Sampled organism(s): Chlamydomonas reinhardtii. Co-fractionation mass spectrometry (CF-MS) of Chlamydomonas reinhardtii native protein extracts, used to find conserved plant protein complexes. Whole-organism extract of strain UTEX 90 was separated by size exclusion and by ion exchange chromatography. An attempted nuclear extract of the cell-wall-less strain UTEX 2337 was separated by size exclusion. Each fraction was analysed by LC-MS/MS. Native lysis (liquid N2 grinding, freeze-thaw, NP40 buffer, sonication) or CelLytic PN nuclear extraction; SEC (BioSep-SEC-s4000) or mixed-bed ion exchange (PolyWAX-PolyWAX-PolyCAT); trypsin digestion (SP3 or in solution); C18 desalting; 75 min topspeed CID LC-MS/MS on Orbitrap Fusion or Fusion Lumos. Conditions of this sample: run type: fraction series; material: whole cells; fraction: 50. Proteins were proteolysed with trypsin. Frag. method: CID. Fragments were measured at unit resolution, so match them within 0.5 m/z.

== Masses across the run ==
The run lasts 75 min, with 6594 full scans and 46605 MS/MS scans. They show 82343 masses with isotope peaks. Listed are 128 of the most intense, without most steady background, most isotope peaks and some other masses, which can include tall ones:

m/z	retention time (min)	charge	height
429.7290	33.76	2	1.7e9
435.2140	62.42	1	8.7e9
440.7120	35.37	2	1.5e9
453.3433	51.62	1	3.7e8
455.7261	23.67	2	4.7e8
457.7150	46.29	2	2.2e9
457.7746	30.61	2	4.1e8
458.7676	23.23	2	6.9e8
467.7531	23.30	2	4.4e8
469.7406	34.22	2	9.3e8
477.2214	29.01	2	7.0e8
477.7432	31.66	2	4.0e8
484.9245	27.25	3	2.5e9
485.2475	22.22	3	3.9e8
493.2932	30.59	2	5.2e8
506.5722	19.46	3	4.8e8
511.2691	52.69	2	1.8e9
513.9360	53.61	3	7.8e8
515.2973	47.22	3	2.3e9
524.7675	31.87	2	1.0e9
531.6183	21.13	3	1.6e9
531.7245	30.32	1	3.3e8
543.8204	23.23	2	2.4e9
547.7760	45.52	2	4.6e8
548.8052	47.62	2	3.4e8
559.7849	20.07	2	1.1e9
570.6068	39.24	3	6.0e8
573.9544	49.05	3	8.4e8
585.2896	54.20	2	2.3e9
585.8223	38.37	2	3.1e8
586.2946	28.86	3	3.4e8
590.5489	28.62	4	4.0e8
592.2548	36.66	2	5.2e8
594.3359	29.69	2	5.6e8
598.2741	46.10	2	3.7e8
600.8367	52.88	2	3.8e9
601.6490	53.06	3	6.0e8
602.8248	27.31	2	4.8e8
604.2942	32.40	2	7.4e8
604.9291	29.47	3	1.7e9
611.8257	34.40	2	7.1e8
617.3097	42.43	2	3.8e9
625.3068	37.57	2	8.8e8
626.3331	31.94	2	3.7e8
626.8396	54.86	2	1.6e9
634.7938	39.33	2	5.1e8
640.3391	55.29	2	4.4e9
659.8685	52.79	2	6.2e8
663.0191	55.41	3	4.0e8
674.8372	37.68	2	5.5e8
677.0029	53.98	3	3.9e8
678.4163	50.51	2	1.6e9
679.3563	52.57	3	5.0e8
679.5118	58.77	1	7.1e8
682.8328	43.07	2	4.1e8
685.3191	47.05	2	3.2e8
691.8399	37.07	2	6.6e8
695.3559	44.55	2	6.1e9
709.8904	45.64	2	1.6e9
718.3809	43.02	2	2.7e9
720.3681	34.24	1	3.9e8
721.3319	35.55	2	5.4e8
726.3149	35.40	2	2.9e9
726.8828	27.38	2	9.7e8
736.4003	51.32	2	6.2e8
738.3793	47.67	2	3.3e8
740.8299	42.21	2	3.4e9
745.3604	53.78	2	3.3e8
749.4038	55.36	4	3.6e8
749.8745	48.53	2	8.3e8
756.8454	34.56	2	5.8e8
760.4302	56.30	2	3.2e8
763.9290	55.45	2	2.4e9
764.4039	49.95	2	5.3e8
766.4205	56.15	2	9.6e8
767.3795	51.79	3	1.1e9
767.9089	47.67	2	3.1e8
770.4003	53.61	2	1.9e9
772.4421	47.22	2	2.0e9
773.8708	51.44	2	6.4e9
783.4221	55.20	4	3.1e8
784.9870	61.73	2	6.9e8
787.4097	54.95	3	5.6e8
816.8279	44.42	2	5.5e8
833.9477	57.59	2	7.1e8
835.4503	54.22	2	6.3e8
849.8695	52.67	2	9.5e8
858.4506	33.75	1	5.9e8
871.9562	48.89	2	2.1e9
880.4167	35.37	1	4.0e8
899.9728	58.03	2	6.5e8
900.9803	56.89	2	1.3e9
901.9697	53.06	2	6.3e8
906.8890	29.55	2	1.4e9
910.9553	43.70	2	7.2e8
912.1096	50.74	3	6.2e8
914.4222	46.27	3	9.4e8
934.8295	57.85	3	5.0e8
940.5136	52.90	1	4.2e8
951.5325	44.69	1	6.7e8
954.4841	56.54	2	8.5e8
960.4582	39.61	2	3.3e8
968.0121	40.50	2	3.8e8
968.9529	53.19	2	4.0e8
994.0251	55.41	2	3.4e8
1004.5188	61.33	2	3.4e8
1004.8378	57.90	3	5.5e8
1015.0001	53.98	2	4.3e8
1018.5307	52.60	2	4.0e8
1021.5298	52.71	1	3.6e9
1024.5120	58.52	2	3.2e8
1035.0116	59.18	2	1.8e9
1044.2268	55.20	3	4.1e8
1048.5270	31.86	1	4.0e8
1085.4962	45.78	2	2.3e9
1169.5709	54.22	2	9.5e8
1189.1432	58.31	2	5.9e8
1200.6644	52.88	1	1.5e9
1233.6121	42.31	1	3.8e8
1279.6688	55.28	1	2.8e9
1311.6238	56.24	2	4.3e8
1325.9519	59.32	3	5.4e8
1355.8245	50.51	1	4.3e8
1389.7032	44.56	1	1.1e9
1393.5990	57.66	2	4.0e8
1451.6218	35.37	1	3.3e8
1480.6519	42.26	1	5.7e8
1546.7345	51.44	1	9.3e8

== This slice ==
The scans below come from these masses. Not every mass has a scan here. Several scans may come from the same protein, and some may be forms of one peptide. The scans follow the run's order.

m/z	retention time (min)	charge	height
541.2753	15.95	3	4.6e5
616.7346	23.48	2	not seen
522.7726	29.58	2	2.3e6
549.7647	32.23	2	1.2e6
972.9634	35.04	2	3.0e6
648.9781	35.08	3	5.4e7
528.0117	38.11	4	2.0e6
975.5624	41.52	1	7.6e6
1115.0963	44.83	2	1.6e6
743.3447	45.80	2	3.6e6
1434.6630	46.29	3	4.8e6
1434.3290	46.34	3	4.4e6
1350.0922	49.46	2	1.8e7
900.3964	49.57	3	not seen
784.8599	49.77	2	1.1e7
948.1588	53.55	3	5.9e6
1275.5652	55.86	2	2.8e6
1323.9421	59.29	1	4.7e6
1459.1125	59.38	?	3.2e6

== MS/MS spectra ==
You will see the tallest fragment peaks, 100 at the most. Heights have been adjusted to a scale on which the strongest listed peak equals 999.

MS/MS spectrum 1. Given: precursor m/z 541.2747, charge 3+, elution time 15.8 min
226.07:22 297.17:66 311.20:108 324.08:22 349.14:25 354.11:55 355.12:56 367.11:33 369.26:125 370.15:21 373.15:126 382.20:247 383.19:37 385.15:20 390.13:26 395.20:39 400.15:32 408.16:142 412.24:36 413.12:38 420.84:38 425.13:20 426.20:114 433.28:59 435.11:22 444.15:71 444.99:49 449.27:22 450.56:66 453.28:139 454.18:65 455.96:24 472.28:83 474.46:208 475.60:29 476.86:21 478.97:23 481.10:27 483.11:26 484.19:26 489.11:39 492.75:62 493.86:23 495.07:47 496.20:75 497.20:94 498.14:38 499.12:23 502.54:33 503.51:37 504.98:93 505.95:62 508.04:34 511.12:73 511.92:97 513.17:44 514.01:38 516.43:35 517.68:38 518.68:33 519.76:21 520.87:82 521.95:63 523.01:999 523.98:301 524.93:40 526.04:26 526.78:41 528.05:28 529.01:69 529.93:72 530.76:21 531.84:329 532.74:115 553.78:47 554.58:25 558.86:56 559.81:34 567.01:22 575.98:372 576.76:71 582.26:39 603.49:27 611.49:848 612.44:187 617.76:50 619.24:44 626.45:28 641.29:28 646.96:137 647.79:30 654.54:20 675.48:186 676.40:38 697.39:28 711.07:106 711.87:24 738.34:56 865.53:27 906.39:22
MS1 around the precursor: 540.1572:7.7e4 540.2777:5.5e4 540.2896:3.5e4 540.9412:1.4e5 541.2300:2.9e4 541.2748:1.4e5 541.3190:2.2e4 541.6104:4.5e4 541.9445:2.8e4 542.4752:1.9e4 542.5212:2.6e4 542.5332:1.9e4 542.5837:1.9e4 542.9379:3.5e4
Match: EAAGAAERPAAEQPPR selected as M+1
Posterior probability: 0.99
Alternative assignments: none close
Marked peaks:
311.20,b4-H2O
369.26,y3
370.15,y3 isotope
382.20,b5-H2O
383.19,b5-H2O isotope
400.15,b5
408.16,y11+++
453.28,b6-H2O
474.46,y14+++
497.20,y4
498.14,y4 isotope
575.98,y10++
611.49,y11++
646.96,y12++
675.48,b14++ or y13++
697.39,y6
711.07,y14++
865.53,y8

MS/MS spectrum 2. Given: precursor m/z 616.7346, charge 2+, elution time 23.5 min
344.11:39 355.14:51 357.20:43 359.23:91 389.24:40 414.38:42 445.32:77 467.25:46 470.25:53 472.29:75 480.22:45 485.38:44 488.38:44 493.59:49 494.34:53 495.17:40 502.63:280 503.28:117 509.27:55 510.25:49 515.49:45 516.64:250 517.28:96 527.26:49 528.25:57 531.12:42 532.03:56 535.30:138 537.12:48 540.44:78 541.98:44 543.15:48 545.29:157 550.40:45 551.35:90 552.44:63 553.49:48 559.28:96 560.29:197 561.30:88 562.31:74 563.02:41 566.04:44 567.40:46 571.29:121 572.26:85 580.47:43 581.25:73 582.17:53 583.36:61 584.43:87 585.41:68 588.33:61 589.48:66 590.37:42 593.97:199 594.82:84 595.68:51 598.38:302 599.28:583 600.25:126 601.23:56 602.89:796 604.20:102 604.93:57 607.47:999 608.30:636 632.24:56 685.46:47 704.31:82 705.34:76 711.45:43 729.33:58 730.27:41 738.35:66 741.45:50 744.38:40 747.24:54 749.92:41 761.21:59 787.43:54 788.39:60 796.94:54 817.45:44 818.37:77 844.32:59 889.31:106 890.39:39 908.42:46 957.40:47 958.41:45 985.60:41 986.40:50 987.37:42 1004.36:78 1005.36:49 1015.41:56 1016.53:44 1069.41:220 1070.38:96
Match: unassigned

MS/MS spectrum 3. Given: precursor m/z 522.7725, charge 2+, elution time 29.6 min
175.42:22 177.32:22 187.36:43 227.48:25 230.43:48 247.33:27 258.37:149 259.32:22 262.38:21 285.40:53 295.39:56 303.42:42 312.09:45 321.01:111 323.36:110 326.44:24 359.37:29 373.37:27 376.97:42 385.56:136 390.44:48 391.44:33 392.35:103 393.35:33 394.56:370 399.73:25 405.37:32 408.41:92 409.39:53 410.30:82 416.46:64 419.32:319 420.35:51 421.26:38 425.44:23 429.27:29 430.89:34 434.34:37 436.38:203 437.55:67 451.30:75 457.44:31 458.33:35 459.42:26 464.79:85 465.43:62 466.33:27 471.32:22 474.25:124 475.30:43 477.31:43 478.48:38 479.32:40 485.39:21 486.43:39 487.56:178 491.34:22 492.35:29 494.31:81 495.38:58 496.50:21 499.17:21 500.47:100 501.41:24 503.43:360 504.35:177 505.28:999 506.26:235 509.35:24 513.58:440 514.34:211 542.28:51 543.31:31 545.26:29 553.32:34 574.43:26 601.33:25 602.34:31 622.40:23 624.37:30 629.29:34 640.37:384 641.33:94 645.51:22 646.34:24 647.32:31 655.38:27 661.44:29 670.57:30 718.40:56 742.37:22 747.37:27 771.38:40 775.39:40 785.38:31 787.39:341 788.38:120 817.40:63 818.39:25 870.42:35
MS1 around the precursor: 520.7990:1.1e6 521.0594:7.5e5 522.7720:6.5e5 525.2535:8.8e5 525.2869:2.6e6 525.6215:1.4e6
Match: AWFHSLQR
Posterior probability: 0.99
Alternative assignments: none close
Marked peaks:
258.37,b2
321.01,y5++
394.56,y6++
405.37,b3
416.46,y3
485.39,y4-H2O
487.56,y7++
503.43,y4
513.58,precursor-H2O++
542.28,b4
622.40,y5-H2O
629.29,b5
640.37,y5
641.33,y5 isotope
742.37,b6
787.39,y6
788.38,y6 isotope
870.42,b7

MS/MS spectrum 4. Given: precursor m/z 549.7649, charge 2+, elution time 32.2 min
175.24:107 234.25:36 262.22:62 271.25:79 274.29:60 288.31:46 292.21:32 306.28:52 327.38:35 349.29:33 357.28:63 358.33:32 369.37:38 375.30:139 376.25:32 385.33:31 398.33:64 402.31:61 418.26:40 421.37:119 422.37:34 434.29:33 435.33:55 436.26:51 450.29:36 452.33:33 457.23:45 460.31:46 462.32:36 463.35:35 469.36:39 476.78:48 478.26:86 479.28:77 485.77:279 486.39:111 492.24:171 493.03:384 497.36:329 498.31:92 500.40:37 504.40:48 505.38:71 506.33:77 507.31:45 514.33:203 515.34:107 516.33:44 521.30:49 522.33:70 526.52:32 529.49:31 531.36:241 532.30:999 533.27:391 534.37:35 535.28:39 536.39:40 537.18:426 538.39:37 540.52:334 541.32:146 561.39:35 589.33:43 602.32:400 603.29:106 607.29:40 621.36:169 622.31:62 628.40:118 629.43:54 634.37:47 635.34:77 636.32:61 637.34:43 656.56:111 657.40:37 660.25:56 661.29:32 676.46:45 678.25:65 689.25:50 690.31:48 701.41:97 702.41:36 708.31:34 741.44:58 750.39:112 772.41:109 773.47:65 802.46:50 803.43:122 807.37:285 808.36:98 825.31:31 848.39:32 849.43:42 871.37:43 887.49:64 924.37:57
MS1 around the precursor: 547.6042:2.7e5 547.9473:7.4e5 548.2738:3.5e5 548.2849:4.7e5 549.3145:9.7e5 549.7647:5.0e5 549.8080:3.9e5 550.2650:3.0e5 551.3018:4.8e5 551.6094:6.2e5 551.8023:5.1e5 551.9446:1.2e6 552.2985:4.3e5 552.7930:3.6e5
Match: AGYGEEAFVR
Posterior probability: 0.99
Alternative assignments: none close
Marked peaks:
175.24,y1
292.21,b3
349.29,b4
421.37,y3
422.37,y3 isotope
478.26,b5
485.77,y8++
492.24,y4
514.33,y9++
540.52,precursor-H2O++
589.33,b6-H2O
607.29,b6
621.36,y5
622.31,y5 isotope
660.25,b7-H2O
661.29,b7-H2O isotope
678.25,b7
750.39,y6
807.37,y7 or b8-H2O
825.31,b8
924.37,b9

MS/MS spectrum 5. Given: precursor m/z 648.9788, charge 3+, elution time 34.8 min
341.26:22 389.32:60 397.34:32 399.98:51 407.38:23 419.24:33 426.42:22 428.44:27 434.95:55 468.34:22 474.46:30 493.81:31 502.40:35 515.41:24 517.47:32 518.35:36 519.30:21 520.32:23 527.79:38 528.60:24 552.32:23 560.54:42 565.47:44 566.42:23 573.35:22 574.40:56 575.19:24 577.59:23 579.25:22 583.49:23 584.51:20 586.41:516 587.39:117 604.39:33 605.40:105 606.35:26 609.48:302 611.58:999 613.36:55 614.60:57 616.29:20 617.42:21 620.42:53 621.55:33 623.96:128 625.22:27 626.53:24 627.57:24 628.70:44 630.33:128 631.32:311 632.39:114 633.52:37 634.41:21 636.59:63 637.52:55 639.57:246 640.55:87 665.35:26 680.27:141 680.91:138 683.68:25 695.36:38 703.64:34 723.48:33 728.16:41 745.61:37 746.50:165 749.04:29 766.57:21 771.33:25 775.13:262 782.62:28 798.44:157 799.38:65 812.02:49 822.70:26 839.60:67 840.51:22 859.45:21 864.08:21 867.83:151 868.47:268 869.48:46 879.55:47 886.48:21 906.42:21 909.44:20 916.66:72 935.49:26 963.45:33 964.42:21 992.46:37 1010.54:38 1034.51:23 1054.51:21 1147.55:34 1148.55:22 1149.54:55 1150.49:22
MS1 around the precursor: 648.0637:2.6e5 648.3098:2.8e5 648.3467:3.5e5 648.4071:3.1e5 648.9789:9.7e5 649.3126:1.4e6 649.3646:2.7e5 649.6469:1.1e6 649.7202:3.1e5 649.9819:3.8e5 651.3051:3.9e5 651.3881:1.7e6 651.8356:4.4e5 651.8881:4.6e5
Match: LPGEGPNPFTHPDPGQER
Posterior probability: 0.99
Alternative assignments: none close
Marked peaks:
397.34,b4
586.41,y5
587.39,y5 isotope
605.40,y17-H2O+++
611.58,y17+++
665.35,b7
680.27,b13++
746.50,y13++
775.13,y14++
798.44,y7
799.38,y7 isotope
867.83,y16++
909.44,b9
935.49,y8
1010.54,b10
1147.55,b11
1148.55,b11 isotope

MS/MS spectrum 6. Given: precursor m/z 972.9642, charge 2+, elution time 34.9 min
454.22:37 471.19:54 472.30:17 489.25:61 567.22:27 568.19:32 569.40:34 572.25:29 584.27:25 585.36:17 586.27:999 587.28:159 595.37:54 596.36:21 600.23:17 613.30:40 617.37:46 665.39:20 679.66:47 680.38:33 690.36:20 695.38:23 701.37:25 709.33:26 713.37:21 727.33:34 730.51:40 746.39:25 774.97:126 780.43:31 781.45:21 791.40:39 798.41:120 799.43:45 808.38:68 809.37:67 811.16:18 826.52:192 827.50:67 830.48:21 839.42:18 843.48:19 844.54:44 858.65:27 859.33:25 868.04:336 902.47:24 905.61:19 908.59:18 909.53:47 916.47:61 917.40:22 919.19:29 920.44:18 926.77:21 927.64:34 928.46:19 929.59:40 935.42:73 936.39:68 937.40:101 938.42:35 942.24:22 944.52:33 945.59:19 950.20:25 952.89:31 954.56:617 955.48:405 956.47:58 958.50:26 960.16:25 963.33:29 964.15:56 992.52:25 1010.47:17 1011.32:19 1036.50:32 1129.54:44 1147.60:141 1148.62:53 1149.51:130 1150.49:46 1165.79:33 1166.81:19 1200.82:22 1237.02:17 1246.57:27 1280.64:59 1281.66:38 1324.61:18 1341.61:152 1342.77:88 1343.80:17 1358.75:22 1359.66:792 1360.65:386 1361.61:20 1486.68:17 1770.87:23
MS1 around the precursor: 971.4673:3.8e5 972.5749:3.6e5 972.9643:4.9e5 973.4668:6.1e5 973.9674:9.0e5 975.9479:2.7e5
The same neutral mass as scan 5, in a different charge state and at about the same time. Recurring here: that scan's b10, b11, y5, y7, y8, y13++, y14++ and y16++.
Match: LPGEGPNPFTHPDPGQER
Posterior probability: 0.99
Alternative assignments: none close
Marked peaks:
454.22,b5
471.19,y4-H2O
489.25,y4
586.27,y5
587.28,y5 isotope
665.39,b7
701.37,y6
746.39,y13++
774.97,y14++
780.43,y7-H2O
798.41,y7
799.43,y7 isotope
868.04,y16++
909.53,b9
916.47,y17++
935.42,y8
992.52,b10-H2O
1010.47,b10
1036.50,y9
1129.54,b11-H2O
1147.60,b11
1148.62,b11 isotope
1280.64,y11
1281.66,y11 isotope
1341.61,b13-H2O
1342.77,b13-H2O isotope
1359.66,b13
1360.65,b13 isotope
1770.87,b17

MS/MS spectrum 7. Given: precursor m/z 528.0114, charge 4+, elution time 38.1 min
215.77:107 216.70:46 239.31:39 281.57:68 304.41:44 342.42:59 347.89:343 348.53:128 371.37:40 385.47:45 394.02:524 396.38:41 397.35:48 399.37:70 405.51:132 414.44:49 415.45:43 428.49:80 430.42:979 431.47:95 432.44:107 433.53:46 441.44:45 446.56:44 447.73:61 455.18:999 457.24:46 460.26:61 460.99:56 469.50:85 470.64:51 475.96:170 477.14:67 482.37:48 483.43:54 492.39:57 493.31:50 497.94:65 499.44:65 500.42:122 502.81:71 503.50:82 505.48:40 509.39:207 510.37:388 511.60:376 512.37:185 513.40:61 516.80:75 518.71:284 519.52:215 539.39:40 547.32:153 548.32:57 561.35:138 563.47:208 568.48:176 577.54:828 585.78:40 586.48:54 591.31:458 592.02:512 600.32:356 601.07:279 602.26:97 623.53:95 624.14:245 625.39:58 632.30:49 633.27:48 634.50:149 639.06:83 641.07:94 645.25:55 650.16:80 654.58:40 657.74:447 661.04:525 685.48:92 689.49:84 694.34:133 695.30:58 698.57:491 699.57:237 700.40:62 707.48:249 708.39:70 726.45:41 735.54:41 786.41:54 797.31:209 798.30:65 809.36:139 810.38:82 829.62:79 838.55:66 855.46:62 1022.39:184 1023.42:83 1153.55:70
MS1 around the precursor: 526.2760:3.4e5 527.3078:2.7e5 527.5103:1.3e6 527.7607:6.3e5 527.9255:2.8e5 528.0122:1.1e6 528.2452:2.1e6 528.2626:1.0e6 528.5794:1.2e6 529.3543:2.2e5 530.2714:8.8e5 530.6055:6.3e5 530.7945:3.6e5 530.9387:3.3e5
Match: HTGGLRDTVFDVDFDKER selected as M+2
Posterior probability: 0.99
Alternative assignments: none close
Marked peaks:
239.31,b2
347.89,y5++
405.51,y6++
432.44,y3
469.50,b9++
547.32,y4
548.32,y4 isotope
591.31,b11-H2O++
600.32,b11++
641.07,b12-H2O++
650.16,b12++
657.74,y17+++
694.34,y5
695.30,y5 isotope
698.57,b13-H2O++
707.48,b13++
809.36,y6
810.38,y6 isotope

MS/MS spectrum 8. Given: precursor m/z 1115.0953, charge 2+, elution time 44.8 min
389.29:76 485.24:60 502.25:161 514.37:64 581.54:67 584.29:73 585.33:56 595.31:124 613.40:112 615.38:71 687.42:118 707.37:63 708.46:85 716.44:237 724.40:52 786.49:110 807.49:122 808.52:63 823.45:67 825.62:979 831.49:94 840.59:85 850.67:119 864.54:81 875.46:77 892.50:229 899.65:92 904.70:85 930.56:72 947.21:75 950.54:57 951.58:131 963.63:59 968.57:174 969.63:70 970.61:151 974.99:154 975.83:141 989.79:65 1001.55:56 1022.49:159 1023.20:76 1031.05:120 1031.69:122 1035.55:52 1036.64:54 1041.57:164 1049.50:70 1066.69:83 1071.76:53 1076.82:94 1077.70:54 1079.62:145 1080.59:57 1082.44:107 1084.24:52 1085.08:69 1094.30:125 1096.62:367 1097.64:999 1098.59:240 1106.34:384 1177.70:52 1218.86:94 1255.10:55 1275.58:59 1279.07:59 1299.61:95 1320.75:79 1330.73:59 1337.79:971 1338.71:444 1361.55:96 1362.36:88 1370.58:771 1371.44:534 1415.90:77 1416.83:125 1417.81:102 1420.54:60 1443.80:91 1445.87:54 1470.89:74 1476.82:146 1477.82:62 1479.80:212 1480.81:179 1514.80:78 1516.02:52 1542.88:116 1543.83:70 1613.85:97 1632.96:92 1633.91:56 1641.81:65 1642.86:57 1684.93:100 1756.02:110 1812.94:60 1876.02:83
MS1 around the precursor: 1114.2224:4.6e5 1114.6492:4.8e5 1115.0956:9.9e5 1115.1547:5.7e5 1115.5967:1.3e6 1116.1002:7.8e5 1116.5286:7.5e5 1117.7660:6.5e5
Match: PAPAGGEGVRPQAAAIVAAAGQGGR
Posterior probability: 0.99
Alternative assignments: none close
Marked peaks:
687.42,y8
708.46,a9
786.49,y9
807.49,b18++
825.62,y18++
864.54,a10
875.46,b10-NH3
892.50,b10
899.65,y10
947.21,y21++
970.61,y11
1031.05,y23++
1041.57,y12
1066.69,y24++
1106.34,precursor-H2O++
1320.75,y15-NH3
1330.73,b15
1337.79,y15
1338.71,y15 isotope
1415.90,a16
1443.80,b16
1476.82,y16-NH3
1477.82,y16-NH3 isotope
1514.80,a17
1542.88,b17
1543.83,b17 isotope
1613.85,b18
1632.96,y18-NH3
1633.91,y18-NH3 isotope
1684.93,b19
1756.02,b20
1812.94,b21
1876.02,y21-NH3

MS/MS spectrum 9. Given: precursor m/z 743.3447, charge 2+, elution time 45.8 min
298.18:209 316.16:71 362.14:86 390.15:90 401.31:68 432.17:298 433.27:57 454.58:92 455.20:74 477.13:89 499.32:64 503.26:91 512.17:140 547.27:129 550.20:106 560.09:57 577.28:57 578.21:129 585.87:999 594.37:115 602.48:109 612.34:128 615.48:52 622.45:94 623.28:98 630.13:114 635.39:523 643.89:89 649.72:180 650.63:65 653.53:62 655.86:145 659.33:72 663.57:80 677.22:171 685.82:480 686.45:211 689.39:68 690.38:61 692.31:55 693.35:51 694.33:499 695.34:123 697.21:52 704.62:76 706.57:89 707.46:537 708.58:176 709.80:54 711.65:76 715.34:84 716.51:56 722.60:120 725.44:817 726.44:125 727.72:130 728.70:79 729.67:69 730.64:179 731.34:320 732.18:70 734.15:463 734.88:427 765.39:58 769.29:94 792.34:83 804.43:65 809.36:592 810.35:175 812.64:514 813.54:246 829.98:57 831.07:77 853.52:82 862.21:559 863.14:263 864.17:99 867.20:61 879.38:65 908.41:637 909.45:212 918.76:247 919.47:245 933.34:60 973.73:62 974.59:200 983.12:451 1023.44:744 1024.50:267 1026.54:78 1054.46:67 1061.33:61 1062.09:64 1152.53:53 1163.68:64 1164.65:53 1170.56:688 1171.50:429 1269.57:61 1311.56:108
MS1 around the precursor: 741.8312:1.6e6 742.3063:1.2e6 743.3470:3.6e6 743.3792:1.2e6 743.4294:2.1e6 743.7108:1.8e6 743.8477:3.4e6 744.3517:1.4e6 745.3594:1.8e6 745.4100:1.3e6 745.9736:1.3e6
Match: DTVFDVDFDKER
Posterior probability: 0.99
Alternative assignments: none close
Marked peaks:
298.18,b3-H2O
316.16,b3
432.17,y3
433.27,y3 isotope
512.17,y8++
547.27,y4
550.20,a5
578.21,b5
585.87,y9++
635.39,y10++
659.33,b6-H2O
685.82,y11++
694.33,y5
695.34,y5 isotope
734.15,precursor-H2O++
792.34,b7
809.36,y6
810.35,y6 isotope
908.41,y7
909.45,y7 isotope
1023.44,y8
1024.50,y8 isotope
1054.46,b9
1152.53,y9-H2O
1170.56,y9
1171.50,y9 isotope
1269.57,y10
1311.56,b11

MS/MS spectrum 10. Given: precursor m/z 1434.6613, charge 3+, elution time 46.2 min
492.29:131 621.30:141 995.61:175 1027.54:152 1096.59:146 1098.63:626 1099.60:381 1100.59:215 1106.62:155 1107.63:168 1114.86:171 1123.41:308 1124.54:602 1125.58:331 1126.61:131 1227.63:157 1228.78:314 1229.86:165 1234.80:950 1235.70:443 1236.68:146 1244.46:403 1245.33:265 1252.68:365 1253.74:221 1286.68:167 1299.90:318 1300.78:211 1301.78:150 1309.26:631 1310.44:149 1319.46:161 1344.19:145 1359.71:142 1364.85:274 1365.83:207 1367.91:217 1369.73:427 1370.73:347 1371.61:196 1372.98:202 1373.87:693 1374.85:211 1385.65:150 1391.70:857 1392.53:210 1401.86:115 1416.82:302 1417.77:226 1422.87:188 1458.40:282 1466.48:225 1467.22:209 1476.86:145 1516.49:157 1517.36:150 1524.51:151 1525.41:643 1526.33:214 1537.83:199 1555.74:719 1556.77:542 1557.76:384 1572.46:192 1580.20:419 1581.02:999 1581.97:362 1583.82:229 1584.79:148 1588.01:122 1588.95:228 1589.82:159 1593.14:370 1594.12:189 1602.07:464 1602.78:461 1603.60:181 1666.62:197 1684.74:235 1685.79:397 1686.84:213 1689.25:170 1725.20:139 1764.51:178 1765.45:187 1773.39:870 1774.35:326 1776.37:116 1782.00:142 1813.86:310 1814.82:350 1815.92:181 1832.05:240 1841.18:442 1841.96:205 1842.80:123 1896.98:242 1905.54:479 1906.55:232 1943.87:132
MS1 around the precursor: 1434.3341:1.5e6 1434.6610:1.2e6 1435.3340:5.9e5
Match: EAAGAAERPAAEQPPREQQ(deam)QELEEEGEAAEAGYGEEAFVR selected as M+1
Posterior probability: 0.30
Alternative assignments: EAAGAAERPAAEQPPREQQQ(deam)ELEEEGEAAEAGYGEEAFVR selected as M+1 (0.25); EAAGAAERPAAEQPPREQ(deam)QQELEEEGEAAEAGYGEEAFVR selected as M+1 (0.25); EAAGAAERPAAEQ(deam)PPREQQQELEEEGEAAEAGYGEEAFVR selected as M+1 (0.10)
Marked peaks, assuming the first:
492.29,y4
621.30,y5
995.61,b11
1027.54,y9
1096.59,a12
1098.63,y10
1099.60,y10 isotope
1106.62,b12-H2O
1123.41,b21++
1124.54,b12
1125.58,b12 isotope
1227.63,y11
1234.80,y33+++
1244.46,b23++
1252.68,b13
1253.74,b13 isotope
1309.26,b24++
1344.19,y37+++
1364.85,b25-H2O++
1367.91,y38+++
1369.73,y13
1370.73,y13 isotope
1373.87,b25++
1391.70,y39+++
1476.86,y26++
1525.41,y27++
1537.83,b29++ or y15-H2O
1555.74,y15
1556.77,y15 isotope
1602.07,b30++
1666.62,b32++
1684.74,y16
1689.25,y30++
1764.51,y32-H2O++
1773.39,y32++
1776.37,b34++
1813.86,y17
1814.82,y17 isotope
1832.05,b35-H2O++ or a18
1841.18,b35++
1905.54,b36++

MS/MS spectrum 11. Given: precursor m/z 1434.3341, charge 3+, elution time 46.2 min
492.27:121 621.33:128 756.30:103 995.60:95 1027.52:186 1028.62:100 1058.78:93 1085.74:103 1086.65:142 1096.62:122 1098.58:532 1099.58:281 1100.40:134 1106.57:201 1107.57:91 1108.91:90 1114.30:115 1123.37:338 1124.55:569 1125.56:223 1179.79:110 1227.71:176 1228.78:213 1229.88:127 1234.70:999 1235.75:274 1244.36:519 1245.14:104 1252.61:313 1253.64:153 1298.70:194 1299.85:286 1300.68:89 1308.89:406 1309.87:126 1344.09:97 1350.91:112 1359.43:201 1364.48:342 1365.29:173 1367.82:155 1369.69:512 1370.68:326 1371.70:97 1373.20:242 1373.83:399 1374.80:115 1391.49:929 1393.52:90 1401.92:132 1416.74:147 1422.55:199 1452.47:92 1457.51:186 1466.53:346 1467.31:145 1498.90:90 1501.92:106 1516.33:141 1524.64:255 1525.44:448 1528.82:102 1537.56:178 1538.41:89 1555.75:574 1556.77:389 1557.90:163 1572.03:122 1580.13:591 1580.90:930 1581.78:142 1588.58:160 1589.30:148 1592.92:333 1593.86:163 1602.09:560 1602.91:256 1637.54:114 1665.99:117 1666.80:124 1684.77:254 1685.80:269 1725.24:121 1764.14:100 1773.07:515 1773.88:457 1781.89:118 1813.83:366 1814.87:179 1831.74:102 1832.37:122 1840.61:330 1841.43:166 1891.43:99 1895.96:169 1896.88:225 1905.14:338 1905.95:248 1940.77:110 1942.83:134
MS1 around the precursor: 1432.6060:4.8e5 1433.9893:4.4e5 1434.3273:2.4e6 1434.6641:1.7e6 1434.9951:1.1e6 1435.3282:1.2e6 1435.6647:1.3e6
Match: EAAGAAERPAAEQPPREQQQELEEEGEAAEAGYGEEAFVR selected as M+1
Posterior probability: 0.30
Alternative assignments: EAAGAAERPAAEQPPREQQQ(deam)ELEEEGEAAEAGYGEEAFVR (0.20); EAAGAAERPAAEQPPREQ(deam)QQELEEEGEAAEAGYGEEAFVR (0.20); EAAGAAERPAAEQPPREQQ(deam)QELEEEGEAAEAGYGEEAFVR (0.15)
Marked peaks, assuming the first:
492.27,y4
621.33,y5
995.60,b11
1027.52,y9
1028.62,y9 isotope
1058.78,b20++
1098.58,y10
1099.58,y10 isotope
1106.57,b12-H2O
1114.30,b21-H2O++
1123.37,b21++
1124.55,b12
1125.56,b12 isotope
1179.79,b22++
1227.71,y11
1234.70,y33+++ or b13-H2O
1244.36,b23++
1252.61,b13
1253.64,b13 isotope
1298.70,y12
1299.85,b24-H2O++
1308.89,b24++
1369.69,y13
1370.68,y13 isotope
1373.20,b25++
1401.92,b26++
1466.53,b27++
1501.92,b28++
1524.64,y27++
1537.56,b29++
1555.75,y15
1556.77,y15 isotope
1592.92,b30-H2O++
1602.09,b30++
1637.54,b31++
1665.99,b32++
1684.77,y16
1685.80,y16 isotope
1773.07,y32++
1813.83,y17
1814.87,y17 isotope
1840.61,b35++
1895.96,b36-H2O++
1905.14,b36++
1942.83,y18

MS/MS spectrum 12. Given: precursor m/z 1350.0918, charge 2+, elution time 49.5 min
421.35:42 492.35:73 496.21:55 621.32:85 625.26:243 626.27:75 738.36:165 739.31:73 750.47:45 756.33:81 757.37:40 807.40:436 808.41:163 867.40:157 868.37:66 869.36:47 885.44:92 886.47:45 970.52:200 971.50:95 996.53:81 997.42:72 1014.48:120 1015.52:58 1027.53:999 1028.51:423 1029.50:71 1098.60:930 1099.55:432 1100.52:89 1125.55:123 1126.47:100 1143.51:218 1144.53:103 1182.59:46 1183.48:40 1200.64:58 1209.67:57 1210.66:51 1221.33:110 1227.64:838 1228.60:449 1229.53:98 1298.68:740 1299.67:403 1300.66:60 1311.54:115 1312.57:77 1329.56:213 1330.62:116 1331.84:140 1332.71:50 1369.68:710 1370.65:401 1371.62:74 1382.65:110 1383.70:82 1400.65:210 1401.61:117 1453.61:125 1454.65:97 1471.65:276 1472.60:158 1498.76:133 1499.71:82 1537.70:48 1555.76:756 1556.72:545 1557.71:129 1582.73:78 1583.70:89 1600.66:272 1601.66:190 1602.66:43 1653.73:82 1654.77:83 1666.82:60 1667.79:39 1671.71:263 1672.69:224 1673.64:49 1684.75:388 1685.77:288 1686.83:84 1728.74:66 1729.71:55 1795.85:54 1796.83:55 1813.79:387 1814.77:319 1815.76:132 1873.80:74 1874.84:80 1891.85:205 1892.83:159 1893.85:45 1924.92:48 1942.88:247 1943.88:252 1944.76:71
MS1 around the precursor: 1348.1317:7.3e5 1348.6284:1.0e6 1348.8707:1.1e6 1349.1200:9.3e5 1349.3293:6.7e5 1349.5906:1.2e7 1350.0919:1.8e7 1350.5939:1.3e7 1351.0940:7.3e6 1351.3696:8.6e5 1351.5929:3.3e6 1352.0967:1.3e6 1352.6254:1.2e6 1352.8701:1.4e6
Match: EQQQELEEEGEAAEAGYGEEAFVR selected as M+1
Posterior probability: 0.99
Alternative assignments: none close
Marked peaks:
421.35,y3
492.35,y4
496.21,b4-H2O
621.32,y5
625.26,b5-H2O
738.36,b6-H2O
750.47,y6
756.33,b6
757.37,b6 isotope
807.40,y7
808.41,y7 isotope
867.40,b7-H2O
885.44,b7
886.47,b7 isotope
970.52,y8
971.50,y8 isotope
996.53,b8-H2O
1014.48,b8
1015.52,b8 isotope
1027.53,y9
1028.51,y9 isotope
1098.60,y10
1099.55,y10 isotope
1125.55,b9-H2O
1143.51,b9
1144.53,b9 isotope
1182.59,b10-H2O
1200.64,b10
1209.67,y11-H2O
1221.33,y22++
1227.64,y11
1228.60,y11 isotope
1298.68,y12
1299.67,y12 isotope
1311.54,b11-H2O
1329.56,b11
1330.62,b11 isotope
1369.68,y13
1370.65,y13 isotope
1382.65,b12-H2O
1383.70,b12-H2O isotope
1400.65,b12
1401.61,b12 isotope
1453.61,b13-H2O
1471.65,b13
1472.60,b13 isotope
1498.76,y14
1499.71,y14 isotope
1537.70,y15-H2O
1555.76,y15
1556.72,y15 isotope
1582.73,b14-H2O
1583.70,b14-NH3
1600.66,b14
1601.66,b14 isotope
1653.73,b15-H2O
1654.77,b15-H2O isotope
1666.82,y16-H2O
1671.71,b15
1672.69,b15 isotope
1684.75,y16
1685.77,y16 isotope
1728.74,b16
1729.71,b16 isotope
1795.85,y17-H2O
1813.79,y17
1814.77,y17 isotope
1873.80,b17-H2O
1891.85,b17
1892.83,b17 isotope
1924.92,y18-H2O
1942.88,y18
1943.88,y18 isotope

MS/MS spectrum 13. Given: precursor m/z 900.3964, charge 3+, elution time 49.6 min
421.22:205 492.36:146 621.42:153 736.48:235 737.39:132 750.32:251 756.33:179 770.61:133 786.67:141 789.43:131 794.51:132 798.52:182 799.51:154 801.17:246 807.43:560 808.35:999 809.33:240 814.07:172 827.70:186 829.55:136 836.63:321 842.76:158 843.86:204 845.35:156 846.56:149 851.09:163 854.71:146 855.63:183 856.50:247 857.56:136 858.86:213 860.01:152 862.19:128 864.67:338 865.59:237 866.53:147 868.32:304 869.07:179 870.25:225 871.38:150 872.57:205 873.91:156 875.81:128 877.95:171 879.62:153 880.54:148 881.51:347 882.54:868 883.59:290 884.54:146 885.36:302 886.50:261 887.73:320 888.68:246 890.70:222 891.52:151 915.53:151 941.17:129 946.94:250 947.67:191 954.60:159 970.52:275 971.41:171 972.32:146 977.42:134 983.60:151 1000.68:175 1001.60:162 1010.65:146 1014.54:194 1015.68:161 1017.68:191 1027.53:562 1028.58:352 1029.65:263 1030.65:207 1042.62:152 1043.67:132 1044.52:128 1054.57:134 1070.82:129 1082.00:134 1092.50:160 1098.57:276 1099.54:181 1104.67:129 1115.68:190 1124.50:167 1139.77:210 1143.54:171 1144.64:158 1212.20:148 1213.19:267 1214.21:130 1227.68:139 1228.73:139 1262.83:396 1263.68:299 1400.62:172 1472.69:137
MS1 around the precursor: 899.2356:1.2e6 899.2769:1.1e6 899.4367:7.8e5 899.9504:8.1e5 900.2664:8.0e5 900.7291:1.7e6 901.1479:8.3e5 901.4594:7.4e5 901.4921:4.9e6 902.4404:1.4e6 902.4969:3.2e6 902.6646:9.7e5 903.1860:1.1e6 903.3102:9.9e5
Match: EQQQELEEEGEAAEAGYGEEAFVR selected as M+1
Posterior probability: 0.98
Alternative assignments: none close
Marked peaks:
421.22,y3
492.36,y4
621.42,y5
736.48,b13++
750.32,y6
756.33,b6
789.43,y7-H2O
807.43,y7
836.63,b15++
864.67,b16++
885.36,b7
970.52,y8
971.41,y8 isotope
1014.54,b8
1027.53,y9
1098.57,y10
1099.54,y10 isotope
1139.77,b21++
1143.54,b9
1213.19,b22++
1227.68,y11
1262.83,b23++
1400.62,b12

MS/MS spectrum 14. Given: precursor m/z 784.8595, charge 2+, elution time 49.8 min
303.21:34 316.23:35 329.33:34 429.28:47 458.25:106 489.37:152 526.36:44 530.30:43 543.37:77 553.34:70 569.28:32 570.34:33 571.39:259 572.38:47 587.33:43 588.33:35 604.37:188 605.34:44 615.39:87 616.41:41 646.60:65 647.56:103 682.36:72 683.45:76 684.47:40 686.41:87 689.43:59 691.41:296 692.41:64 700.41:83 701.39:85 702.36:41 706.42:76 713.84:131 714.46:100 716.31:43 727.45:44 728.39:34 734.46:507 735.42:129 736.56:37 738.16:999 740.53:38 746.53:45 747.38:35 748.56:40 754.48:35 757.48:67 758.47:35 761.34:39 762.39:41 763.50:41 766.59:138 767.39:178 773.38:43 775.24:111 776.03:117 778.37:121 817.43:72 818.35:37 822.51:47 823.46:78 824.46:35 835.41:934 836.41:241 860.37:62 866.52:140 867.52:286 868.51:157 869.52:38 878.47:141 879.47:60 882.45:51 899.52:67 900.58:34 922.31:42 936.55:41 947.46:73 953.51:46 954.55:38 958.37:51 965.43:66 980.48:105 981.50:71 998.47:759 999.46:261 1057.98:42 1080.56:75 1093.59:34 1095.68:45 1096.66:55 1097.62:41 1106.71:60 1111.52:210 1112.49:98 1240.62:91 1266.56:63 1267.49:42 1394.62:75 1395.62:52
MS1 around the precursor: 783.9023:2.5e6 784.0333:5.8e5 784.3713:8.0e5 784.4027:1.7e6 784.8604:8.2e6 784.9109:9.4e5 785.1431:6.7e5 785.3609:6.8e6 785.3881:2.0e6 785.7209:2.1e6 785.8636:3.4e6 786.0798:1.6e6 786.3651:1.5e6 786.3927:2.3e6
Match: AAWELYGSSDWQR
Posterior probability: 0.99
Alternative assignments: none close
Marked peaks:
303.21,y2
329.33,b3
458.25,b4
489.37,y3
543.37,a5
553.34,b5-H2O
571.39,b5
572.38,b5 isotope
587.33,y4-NH3
604.37,y4
605.34,y4 isotope
691.41,y5
692.41,y5 isotope
706.42,a6
713.84,y11++
716.31,b6-H2O
734.46,b6
735.42,b6 isotope
761.34,y6-NH3
773.38,b7-H2O
776.03,precursor-H2O++
778.37,y6
817.43,y7-H2O
835.41,y7
836.41,y7 isotope
860.37,b8-H2O
878.47,b8
879.47,b8 isotope
947.46,b9-H2O
965.43,b9
980.48,y8-H2O
998.47,y8
999.46,y8 isotope
1080.56,b10
1093.59,y9-H2O
1111.52,y9
1112.49,y9 isotope
1240.62,y10
1266.56,b11
1267.49,b11 isotope
1394.62,b12
1395.62,b12 isotope

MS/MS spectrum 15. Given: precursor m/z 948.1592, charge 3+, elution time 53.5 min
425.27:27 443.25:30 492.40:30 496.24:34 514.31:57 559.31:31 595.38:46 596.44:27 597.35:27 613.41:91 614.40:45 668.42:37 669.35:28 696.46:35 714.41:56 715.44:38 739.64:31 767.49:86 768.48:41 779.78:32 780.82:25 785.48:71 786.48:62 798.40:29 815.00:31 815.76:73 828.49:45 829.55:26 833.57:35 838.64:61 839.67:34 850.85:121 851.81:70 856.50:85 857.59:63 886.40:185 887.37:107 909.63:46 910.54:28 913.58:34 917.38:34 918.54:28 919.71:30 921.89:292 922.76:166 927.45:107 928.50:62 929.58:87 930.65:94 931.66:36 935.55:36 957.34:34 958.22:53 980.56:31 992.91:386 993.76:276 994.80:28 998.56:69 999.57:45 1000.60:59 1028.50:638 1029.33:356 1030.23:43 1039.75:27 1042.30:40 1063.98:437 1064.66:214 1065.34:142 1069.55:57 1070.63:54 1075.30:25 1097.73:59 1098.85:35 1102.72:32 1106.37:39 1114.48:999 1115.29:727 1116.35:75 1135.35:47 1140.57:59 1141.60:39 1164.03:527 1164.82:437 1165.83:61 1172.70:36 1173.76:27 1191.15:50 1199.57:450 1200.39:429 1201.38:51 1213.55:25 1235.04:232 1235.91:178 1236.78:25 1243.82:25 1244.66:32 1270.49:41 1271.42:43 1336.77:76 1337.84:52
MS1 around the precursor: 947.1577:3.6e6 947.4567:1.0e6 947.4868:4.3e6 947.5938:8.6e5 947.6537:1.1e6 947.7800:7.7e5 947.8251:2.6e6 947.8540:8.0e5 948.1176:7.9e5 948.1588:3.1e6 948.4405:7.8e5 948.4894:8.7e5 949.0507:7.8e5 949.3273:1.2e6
Match: no peptide assigned

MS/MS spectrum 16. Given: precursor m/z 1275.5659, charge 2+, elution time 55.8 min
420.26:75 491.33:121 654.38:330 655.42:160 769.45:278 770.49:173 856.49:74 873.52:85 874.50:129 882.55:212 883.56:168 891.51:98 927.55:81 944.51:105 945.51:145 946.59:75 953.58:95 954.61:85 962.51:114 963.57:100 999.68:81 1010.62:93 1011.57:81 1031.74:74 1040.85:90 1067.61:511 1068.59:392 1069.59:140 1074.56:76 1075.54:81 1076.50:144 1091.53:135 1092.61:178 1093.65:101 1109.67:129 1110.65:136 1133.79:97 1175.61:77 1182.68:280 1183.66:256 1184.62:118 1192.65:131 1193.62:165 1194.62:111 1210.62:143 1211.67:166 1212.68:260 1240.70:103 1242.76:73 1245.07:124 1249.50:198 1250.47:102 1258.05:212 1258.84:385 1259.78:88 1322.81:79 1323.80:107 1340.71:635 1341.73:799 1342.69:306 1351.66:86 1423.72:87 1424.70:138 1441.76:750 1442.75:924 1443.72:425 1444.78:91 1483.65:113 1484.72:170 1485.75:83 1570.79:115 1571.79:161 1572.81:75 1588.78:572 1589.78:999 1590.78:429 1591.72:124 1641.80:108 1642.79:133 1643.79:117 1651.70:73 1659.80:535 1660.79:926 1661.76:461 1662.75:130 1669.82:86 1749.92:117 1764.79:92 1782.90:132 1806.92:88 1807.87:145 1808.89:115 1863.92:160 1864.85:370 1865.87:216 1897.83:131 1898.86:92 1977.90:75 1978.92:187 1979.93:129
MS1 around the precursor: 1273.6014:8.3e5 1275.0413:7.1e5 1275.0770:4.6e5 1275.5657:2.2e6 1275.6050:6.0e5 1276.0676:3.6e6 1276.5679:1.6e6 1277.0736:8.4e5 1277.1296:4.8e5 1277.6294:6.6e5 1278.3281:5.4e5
Match: DGIDATNGFAFTGTDGGALDYAMNR
Posterior probability: 0.99
Alternative assignments: none close
Marked peaks:
420.26,y3
491.33,y4
654.38,y5
655.42,y5 isotope
769.45,y6
770.49,y6 isotope
873.52,b9-H2O
874.50,b9-NH3
882.55,y7
891.51,b9
944.51,b10-H2O
945.51,b10-NH3
946.59,b10-NH3 isotope
953.58,y8
962.51,b10
1010.62,y9
1067.61,y10
1068.59,y10 isotope
1091.53,b11-H2O
1092.61,b11-NH3
1093.65,b11-NH3 isotope
1109.67,b11
1182.68,y11
1183.66,y11 isotope
1192.65,b12-H2O
1193.62,b12-NH3
1194.62,b12-NH3 isotope
1210.62,b12
1322.81,y13-H2O
1340.71,y13
1351.66,b14-NH3
1423.72,y14-H2O
1424.70,y14-NH3
1441.76,y14
1483.65,b15
1570.79,y15-H2O
1571.79,y15-NH3
1572.81,y15-NH3 isotope
1588.78,y15
1641.80,y16-H2O
1642.79,y16-NH3
1643.79,y16-NH3 isotope
1651.70,b18-NH3
1659.80,y16
1764.79,b19-NH3
1806.92,y17
1863.92,y18
1977.90,y19

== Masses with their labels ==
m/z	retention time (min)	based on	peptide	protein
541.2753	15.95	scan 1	EAAGAAERPAAEQPPR selected as M+1	Copper-containing nitrite reductase (A0A2K3DGH0)
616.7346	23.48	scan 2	unknown	-
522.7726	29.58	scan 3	AWFHSLQR	starch synthase (A0A2K3DPQ2)
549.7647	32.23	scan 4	AGYGEEAFVR	Copper-containing nitrite reductase (A0A2K3DGH0)
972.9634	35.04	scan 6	LPGEGPNPFTHPDPGQER	Copper-containing nitrite reductase (A0A2K3DGH0)
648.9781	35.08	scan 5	LPGEGPNPFTHPDPGQER	Copper-containing nitrite reductase (A0A2K3DGH0)
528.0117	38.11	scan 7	HTGGLRDTVFDVDFDKER selected as M+2	starch synthase (A0A2K3DPQ2)
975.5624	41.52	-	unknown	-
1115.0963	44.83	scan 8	PAPAGGEGVRPQAAAIVAAAGQGGR	Copper-containing nitrite reductase (A0A2K3DGH0)
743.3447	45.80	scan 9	DTVFDVDFDKER	starch synthase (A0A2K3DPQ2)
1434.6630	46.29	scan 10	EAAGAAERPAAEQPPREQQ(deam)QELEEEGEAAEAGYGEEAFVR selected as M+1 (uncertain)	Copper-containing nitrite reductase (A0A2K3DGH0)
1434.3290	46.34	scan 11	EAAGAAERPAAEQPPREQQQELEEEGEAAEAGYGEEAFVR selected as M+1 (uncertain)	Copper-containing nitrite reductase (A0A2K3DGH0)
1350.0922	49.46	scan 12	EQQQELEEEGEAAEAGYGEEAFVR selected as M+1	Copper-containing nitrite reductase (A0A2K3DGH0)
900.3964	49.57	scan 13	EQQQELEEEGEAAEAGYGEEAFVR selected as M+1	Copper-containing nitrite reductase (A0A2K3DGH0)
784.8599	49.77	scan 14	AAWELYGSSDWQR	starch synthase (A0A2K3DPQ2)
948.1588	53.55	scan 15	unknown	-
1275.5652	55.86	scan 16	DGIDATNGFAFTGTDGGALDYAMNR	starch synthase (A0A2K3DPQ2)
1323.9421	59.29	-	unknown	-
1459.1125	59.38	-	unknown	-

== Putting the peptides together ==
- Scans 1, 4, 5, 6, 8, 10, 11, 12 and 13: 6 peptides of Copper-containing nitrite reductase (CHLRE_08g360550v5, A0A2K3DGH0). These scans cover residues 155-179 and 186-243 of its 568 residues.
- Scans 3, 7, 9, 14 and 16: 5 peptides of starch synthase (CHLRE_06g282000v5, A0A2K3DPQ2). These scans cover residues 1157-1212 and 1222-1229 of its 1255 residues.